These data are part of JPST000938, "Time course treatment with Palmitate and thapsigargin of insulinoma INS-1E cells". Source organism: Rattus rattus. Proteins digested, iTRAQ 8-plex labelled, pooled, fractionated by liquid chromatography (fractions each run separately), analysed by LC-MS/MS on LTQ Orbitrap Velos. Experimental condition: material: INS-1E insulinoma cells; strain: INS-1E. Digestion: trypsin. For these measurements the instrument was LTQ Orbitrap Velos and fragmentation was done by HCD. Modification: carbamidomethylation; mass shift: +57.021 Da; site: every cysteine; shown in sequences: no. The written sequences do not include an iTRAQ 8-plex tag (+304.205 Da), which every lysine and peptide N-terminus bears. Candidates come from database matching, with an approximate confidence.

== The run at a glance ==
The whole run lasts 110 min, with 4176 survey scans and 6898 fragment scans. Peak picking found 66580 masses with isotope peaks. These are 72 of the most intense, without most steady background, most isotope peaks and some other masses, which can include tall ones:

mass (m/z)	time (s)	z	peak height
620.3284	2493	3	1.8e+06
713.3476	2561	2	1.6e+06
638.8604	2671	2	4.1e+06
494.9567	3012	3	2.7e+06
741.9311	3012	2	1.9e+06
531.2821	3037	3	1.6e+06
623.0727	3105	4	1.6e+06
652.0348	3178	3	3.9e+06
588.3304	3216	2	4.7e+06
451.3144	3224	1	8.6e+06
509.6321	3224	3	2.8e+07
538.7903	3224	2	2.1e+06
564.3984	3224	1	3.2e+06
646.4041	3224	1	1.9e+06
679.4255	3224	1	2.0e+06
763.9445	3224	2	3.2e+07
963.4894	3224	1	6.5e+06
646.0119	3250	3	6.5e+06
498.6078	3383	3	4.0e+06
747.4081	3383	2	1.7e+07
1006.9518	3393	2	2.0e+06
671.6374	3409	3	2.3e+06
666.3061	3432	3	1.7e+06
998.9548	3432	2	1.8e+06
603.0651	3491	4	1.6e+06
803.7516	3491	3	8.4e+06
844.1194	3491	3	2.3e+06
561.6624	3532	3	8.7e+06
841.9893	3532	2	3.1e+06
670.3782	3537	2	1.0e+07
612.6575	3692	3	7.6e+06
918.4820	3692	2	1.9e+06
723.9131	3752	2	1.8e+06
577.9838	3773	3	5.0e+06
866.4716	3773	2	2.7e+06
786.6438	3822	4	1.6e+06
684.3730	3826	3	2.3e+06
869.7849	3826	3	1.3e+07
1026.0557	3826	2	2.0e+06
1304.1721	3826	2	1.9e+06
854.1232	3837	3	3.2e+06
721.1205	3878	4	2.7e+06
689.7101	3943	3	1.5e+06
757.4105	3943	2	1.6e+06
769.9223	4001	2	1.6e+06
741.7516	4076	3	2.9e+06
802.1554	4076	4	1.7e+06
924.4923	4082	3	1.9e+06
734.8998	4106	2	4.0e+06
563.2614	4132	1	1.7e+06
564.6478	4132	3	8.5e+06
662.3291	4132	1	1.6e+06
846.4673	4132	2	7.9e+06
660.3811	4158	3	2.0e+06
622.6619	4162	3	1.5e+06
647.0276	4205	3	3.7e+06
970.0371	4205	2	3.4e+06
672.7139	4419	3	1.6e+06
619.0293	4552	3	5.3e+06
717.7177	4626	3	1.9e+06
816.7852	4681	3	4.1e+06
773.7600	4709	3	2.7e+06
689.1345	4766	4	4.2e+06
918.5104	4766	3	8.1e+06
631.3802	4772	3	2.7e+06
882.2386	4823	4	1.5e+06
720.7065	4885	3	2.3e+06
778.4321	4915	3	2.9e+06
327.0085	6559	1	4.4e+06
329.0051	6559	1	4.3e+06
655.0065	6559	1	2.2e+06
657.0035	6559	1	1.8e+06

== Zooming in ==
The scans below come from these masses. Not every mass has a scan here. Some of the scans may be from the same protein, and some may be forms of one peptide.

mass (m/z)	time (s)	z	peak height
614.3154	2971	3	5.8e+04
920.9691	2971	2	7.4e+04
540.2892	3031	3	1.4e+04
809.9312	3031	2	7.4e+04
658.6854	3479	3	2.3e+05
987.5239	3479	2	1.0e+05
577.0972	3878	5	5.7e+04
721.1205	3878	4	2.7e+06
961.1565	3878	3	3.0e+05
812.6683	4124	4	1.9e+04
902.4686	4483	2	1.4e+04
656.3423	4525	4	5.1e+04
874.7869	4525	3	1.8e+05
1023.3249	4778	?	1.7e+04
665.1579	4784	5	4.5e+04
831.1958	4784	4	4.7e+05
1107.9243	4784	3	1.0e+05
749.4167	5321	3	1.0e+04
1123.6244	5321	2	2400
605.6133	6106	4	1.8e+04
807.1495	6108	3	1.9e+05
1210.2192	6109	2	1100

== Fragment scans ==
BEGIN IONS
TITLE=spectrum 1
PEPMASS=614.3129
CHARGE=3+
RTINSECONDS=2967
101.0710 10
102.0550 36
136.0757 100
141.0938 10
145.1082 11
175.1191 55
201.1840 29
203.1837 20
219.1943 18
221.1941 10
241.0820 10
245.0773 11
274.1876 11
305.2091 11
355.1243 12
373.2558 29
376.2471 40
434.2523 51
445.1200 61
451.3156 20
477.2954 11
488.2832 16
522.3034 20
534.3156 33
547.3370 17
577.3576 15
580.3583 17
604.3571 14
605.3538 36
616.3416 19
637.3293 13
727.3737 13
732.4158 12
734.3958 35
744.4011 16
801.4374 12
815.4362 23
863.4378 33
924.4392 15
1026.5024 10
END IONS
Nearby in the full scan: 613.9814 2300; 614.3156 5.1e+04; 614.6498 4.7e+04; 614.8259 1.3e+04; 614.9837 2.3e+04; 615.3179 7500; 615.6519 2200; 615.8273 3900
Interpreted peaks: 175.1191 [y1] | 274.1876 [y2] | 373.2558 [y3] | 488.2832 [y4] | 616.3416 [y5] | 744.4011 [y6] | 815.4362 [y7] | 376.2471 [b1] | 477.2954 [b2] | 534.3156 [b3] | 605.3538 [b4] | 734.3958 [b5] | 863.4378 [b6] | 1026.5024 [b7] | 727.3737 [y6-NH3] | 577.3576 [a4] | 101.0710 [Imm-Q] | 102.0550 [Imm-E] | 136.0757 [Imm-Y] | 305.2091 [tag ion]
Proposed sequence: ATGAEEYAQQDVVR
Chance of being right: 0.99
Protein: 2',3'-cyclic-nucleotide 3'-phosphodiesterase (Cnp, P13233, Rattus norvegicus)

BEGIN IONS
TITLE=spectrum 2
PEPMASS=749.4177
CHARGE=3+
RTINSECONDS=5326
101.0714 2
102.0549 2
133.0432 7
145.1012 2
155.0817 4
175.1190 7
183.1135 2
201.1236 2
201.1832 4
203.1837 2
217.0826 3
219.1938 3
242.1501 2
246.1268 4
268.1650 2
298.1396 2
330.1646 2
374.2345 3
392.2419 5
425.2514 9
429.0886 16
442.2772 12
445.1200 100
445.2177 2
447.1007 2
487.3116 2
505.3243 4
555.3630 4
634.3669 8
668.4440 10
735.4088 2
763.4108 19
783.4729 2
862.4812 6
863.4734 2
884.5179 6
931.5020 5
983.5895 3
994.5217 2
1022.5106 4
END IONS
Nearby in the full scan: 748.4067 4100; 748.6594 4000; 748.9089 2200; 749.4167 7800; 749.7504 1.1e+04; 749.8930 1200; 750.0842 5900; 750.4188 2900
Interpreted peaks: 175.1190 [y1] | 442.2772 [y4] | 555.3630 [y5] | 668.4440 [y6] | 783.4729 [y7] | 884.5179 [y8] | 983.5895 [y9] | 392.2419 [b1] | 505.3243 [b2] | 634.3669 [b3] | 763.4108 [b4] | 862.4812 [b5] | 1022.5106 [b6] | 425.2514 [y4-NH3] | 487.3116 [b2-H2O] | 735.4088 [a4] | 994.5217 [a6] | 268.1650 [internal-LPG] | 330.1646 [internal-TDL] | 101.0714 [Imm-Q] | 102.0549 [Imm-E] | 133.0432 [Imm-C(cam)] | 863.4734 [b5 isotope]
Proposed sequence: SLEEVCLQVTDLLPGLR
Chance of being right: 0.99
Protein: Sterol regulatory element-binding protein cleavage-activating protein (Scap, A2RRU4, Rattus norvegicus)

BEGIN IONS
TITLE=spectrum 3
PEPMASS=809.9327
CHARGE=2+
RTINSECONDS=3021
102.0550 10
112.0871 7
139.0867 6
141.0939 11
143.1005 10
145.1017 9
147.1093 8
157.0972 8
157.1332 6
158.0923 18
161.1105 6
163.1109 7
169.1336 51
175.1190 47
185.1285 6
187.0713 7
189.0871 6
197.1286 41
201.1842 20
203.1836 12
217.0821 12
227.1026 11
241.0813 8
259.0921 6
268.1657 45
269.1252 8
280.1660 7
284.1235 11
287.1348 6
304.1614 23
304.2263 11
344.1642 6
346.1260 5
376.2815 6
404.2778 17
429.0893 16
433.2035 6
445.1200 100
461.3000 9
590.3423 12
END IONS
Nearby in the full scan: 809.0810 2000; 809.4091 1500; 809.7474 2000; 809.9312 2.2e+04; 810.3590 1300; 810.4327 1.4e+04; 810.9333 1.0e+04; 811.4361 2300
Interpreted peaks: 175.1190 [y1] | 304.1614 [y2] | 433.2035 [y3] | 404.2778 [b1] | 461.3000 [b2] | 590.3423 [b3] | 158.0923 [y1-NH3] | 287.1348 [y2-NH3] | 376.2815 [a1] | 268.1657 [internal-PVA] | 284.1235 [internal-GEP] | 346.1260 [internal-SEE] | 102.0550 [Imm-E] | 112.0871 [Imm-R-NH3]
Proposed sequence: VGEPVALSEEER
Chance of being right: 0.99
Protein: Splicing factor 3b, subunit 2 (Predicted), isoform CRA_a (Sf3b2, A6HZ38, Rattus norvegicus)

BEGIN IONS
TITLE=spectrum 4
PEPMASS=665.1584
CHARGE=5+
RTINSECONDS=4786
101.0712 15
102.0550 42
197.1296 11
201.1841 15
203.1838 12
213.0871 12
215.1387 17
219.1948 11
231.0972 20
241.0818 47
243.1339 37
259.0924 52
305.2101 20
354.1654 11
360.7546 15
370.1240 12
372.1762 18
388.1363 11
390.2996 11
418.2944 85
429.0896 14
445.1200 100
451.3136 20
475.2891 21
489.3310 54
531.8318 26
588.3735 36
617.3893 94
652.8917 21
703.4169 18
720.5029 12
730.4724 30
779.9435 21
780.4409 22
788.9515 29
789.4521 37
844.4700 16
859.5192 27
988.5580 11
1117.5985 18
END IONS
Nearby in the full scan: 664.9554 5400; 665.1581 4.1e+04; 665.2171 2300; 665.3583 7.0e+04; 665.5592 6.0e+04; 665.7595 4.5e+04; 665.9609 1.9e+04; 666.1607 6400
Interpreted peaks: 451.3136 [y1] | 720.5029 [y3] | 360.7546 [y3++] | 475.2891 [y5++] | 531.8318 [y6++] | 588.3735 [y7++] | 652.8917 [y8++] | 703.4169 [y9++] | 788.9515 [y11++] | 418.2944 [b1] | 489.3310 [b2] | 617.3893 [b3] | 730.4724 [b4] | 859.5192 [b5] | 988.5580 [b6] | 1117.5985 [b7] | 779.9435 [y11-H2O++] | 780.4409 [y11-NH3++] | 844.4700 [y12-NH3++] | 390.2996 [a1] | 213.0871 [internal-TE-H2O] | 215.1387 [internal-LE-CO] | 231.0972 [internal-TE] | 241.0818 [internal-EE-H2O] | 243.1339 [internal-LE] | 259.0924 [internal-EE] | 354.1654 [internal-LEE-H2O] | 370.1240 [internal-EEE-H2O] | 372.1762 [internal-LEE] | 388.1363 [internal-EEE] | 101.0712 [Imm-Q] | 102.0550 [Imm-E] | 305.2101 [tag ion] | 789.4521 [y11++ isotope]
Proposed sequence: IAQLEEELEEEQGNTELINDRLK
Chance of being right: 0.99
Protein: a variant or close relative of Myosin-9 (Myh9, Q62812, Rattus norvegicus)

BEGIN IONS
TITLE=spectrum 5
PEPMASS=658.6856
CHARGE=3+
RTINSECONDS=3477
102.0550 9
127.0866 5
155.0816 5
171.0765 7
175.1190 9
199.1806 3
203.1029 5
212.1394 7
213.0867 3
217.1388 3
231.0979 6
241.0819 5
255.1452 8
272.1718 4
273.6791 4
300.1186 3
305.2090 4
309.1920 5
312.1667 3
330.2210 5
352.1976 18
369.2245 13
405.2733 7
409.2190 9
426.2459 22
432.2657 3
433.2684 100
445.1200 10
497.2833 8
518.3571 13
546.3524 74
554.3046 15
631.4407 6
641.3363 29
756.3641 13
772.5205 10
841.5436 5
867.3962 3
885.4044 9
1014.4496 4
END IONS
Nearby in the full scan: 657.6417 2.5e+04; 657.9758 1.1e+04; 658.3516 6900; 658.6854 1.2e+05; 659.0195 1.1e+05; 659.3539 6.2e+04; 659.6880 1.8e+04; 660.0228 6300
Interpreted peaks: 175.1190 [y1] | 272.1718 [y2] | 369.2245 [y3] | 426.2459 [y4] | 497.2833 [y5] | 554.3046 [y6] | 641.3363 [y7] | 756.3641 [y8] | 885.4044 [y9] | 1014.4496 [y10] | 433.2684 [b1] | 546.3524 [b2] | 772.5205 [b4] | 255.1452 [y2-NH3] | 352.1976 [y3-NH3] | 409.2190 [y4-NH3] | 312.1667 [y7-H2O++] | 867.3962 [y9-H2O] | 841.5436 [b5-H2O] | 405.2733 [a1] | 518.3571 [a2] | 631.4407 [a3] | 127.0866 [internal-GP-CO] | 155.0816 [internal-GP] | 203.1029 [internal-TE-CO] | 213.0867 [internal-TE-H2O] | 231.0979 [internal-TE] | 102.0550 [Imm-E] | 305.2090 [tag ion]
Proposed sequence: QILLSTEEDSGAGPPR
Chance of being right: 0.99
Protein: Rho guanine nucleotide exchange factor 1 (Arhgef1, Q9Z1I6, Rattus norvegicus)

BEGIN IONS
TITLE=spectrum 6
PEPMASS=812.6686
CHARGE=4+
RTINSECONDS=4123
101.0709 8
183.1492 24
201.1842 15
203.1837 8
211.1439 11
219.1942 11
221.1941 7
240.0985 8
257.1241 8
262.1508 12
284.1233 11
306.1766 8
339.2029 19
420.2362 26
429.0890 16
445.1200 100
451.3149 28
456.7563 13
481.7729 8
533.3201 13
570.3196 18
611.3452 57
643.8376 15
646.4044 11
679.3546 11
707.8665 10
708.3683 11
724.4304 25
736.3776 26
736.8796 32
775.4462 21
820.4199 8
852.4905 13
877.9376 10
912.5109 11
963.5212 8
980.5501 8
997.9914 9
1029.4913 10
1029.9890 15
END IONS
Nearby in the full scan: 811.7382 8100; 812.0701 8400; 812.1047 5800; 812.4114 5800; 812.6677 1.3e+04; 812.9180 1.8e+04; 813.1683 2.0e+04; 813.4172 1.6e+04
Interpreted peaks: 451.3149 [y1] | 611.3452 [y2] | 306.1766 [y2++] | 724.4304 [y3] | 852.4905 [y4] | 980.5501 [y5] | 420.2362 [b1] | 533.3201 [b2] | 646.4044 [b3] | 775.4462 [b4] | 912.5109 [b5] | 456.7563 [b5++] | 570.3196 [b7++] | 643.8376 [b8++] | 679.3546 [b9++] | 707.8665 [b10++] | 736.3776 [b11++] | 820.4199 [b13++] | 877.9376 [b14++] | 1029.4913 [b17++] | 963.5212 [y5-NH3] | 183.1492 [internal-PL-CO] | 211.1439 [internal-PL] | 257.1241 [internal-QQ] | 284.1233 [internal-PAD] | 339.2029 [internal-PLQ] | 101.0709 [Imm-Q] | 708.3683 [b10++ isotope] | 736.8796 [b11++ isotope] | 1029.9890 [b17++ isotope]
Proposed sequence: DIIEHLNM[Oxidation]AGGPADTSDPLQQICK
Chance of being right: 0.99
Protein: Nuclear pore glycoprotein p62 (Nup62, P17955, Rattus norvegicus)

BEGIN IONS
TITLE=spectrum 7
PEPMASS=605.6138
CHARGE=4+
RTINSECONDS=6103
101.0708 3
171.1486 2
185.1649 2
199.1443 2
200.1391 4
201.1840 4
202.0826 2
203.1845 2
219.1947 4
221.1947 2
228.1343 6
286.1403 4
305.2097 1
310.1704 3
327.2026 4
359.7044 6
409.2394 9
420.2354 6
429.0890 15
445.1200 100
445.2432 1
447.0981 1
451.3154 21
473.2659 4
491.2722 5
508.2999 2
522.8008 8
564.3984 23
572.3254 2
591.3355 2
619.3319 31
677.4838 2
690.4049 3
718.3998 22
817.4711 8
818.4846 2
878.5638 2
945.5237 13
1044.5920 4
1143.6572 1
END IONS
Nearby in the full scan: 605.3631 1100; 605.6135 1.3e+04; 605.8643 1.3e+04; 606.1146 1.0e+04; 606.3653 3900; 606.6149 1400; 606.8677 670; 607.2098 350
Interpreted peaks: 451.3154 [y1] | 564.3984 [y2] | 677.4838 [y3] | 878.5638 [y5] | 420.2354 [b1] | 491.2722 [b2] | 619.3319 [b3] | 718.3998 [b4] | 817.4711 [b5] | 945.5237 [b6] | 1044.5920 [b7] | 1143.6572 [b8] | 473.2659 [b2-H2O] | 591.3355 [a3] | 690.4049 [a4] | 171.1486 [internal-VV-CO] | 199.1443 [internal-VV] | 200.1391 [internal-QV-CO] | 202.0826 [internal-SN] | 228.1343 [internal-QV] | 286.1403 [internal-LDG] | 327.2026 [internal-QVV] | 101.0708 [Imm-Q] | 305.2097 [tag ion] | 818.4846 [b5 isotope]
Proposed sequence: DAQVVQVVLDGLSNILK
Chance of being right: 0.99
Protein: Karyopherin subunit alpha 4 (Kpna4, F7FQB8, Rattus norvegicus)

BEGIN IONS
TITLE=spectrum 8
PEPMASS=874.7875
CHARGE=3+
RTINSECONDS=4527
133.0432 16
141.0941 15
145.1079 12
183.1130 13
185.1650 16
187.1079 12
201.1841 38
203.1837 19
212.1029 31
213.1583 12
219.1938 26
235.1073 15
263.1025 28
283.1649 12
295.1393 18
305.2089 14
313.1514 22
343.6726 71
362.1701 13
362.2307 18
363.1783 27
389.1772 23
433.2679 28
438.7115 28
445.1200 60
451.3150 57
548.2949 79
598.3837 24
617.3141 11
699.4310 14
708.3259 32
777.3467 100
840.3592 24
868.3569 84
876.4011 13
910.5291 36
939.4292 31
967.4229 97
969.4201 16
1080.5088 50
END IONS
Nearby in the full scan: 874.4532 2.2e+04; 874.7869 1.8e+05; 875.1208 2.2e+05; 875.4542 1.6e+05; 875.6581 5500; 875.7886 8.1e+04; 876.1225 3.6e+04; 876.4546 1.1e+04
Interpreted peaks: 451.3150 [y1] | 598.3837 [y2] | 699.4310 [y3] | 910.5291 [y5] | 362.2307 [b1] | 433.2679 [b2] | 548.2949 [b3] | 708.3259 [b4] | 868.3569 [b5] | 967.4229 [b6] | 1080.5088 [b7] | 840.3592 [a5] | 939.4292 [a6] | 185.1650 [internal-VL-CO] | 212.1029 [internal-PN] | 213.1583 [internal-VL] | 235.1073 [internal-FD-CO] | 263.1025 [internal-FD] | 295.1393 [internal-PNT-H2O] | 313.1514 [internal-PNT] | 362.1701 [internal-VFD] | 133.0432 [Imm-C(cam)] | 305.2089 [tag ion]
Proposed sequence: GADCCVLVFDVTAPNTFK
Chance of being right: 0.99
Protein: Ras-related protein Rab-7a (Rab7a, P09527, Rattus norvegicus)

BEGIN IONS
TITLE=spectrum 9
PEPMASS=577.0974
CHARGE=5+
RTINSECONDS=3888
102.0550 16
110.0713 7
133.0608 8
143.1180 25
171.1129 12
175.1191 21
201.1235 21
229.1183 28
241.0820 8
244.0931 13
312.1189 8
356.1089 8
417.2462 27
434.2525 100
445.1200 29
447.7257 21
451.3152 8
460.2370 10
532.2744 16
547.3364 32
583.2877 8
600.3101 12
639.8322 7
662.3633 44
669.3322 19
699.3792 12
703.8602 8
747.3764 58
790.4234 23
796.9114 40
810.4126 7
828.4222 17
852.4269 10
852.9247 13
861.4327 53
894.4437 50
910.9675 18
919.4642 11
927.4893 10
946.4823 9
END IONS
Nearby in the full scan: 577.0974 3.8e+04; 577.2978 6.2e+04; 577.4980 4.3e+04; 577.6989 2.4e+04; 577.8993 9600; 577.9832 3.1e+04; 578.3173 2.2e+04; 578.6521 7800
Interpreted peaks: 175.1191 [y1] | 417.2462 [y3] | 532.2744 [y4] | 669.3322 [y5] | 894.4437 [y7] | 447.7257 [y7++] | 583.2877 [y9++] | 639.8322 [y10++] | 703.8602 [y11++] | 747.3764 [y12++] | 796.9114 [y13++] | 861.4327 [y14++] | 910.9675 [y15++] | 946.4823 [y16++] | 434.2525 [b1] | 547.3364 [b2] | 662.3633 [b3] | 790.4234 [b4] | 919.4642 [b5] | 852.4269 [y14-H2O++] | 852.9247 [y14-NH3++] | 143.1180 [internal-AV-CO] | 171.1129 [internal-AV] | 201.1235 [internal-ID-CO] | 229.1183 [internal-ID] | 244.0931 [internal-DQ] | 102.0550 [Imm-E] | 110.0713 [Imm-H]
Proposed sequence: EIDQEAAVEVSQLRDPQHDLER
Chance of being right: 0.99
Protein: Cytochrome b-c1 complex subunit Rieske, mitochondrial (Uqcrfs1, P20788, Rattus norvegicus)

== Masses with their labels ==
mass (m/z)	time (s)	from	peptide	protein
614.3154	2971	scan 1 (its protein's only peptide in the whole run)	ATGAEEYAQQDVVR	Cnp (rests on one peptide)
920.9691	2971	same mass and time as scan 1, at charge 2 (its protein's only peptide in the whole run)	ATGAEEYAQQDVVR	Cnp (rests on one peptide)
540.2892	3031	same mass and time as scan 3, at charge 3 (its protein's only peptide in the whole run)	VGEPVALSEEER	Sf3b2 (rests on one peptide)
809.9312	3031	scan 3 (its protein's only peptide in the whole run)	VGEPVALSEEER	Sf3b2 (rests on one peptide)
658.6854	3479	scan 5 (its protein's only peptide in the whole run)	QILLSTEEDSGAGPPR	Arhgef1 (rests on one peptide)
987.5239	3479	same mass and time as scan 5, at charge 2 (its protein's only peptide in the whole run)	QILLSTEEDSGAGPPR	Arhgef1 (rests on one peptide)
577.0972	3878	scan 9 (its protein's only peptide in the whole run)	EIDQEAAVEVSQLRDPQHDLER	Uqcrfs1 (rests on one peptide)
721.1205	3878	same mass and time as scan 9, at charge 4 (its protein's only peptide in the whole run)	EIDQEAAVEVSQLRDPQHDLER	Uqcrfs1 (rests on one peptide)
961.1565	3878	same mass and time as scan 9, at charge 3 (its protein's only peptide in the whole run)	EIDQEAAVEVSQLRDPQHDLER	Uqcrfs1 (rests on one peptide)
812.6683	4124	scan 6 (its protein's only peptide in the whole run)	DIIEHLNM[Oxidation]AGGPADTSDPLQQICK	Nup62 (rests on one peptide)
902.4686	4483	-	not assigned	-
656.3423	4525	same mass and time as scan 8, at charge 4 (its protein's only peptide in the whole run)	GADCCVLVFDVTAPNTFK	Rab7a (rests on one peptide)
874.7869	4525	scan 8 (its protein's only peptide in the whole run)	GADCCVLVFDVTAPNTFK	Rab7a (rests on one peptide)
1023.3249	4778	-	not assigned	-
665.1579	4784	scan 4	IAQLEEELEEEQGNTELINDRLK	a variant or close relative of Myh9
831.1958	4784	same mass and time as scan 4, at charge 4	IAQLEEELEEEQGNTELINDRLK	a variant or close relative of Myh9
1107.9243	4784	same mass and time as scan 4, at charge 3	IAQLEEELEEEQGNTELINDRLK	a variant or close relative of Myh9
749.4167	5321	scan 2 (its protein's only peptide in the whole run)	SLEEVCLQVTDLLPGLR	Scap (rests on one peptide)
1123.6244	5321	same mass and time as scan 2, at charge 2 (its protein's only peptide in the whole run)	SLEEVCLQVTDLLPGLR	Scap (rests on one peptide)
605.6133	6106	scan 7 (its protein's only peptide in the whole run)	DAQVVQVVLDGLSNILK	Kpna4 (rests on one peptide)
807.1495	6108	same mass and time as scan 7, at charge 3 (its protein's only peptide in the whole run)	DAQVVQVVLDGLSNILK	Kpna4 (rests on one peptide)
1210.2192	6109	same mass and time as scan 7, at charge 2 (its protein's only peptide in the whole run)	DAQVVQVVLDGLSNILK	Kpna4 (rests on one peptide)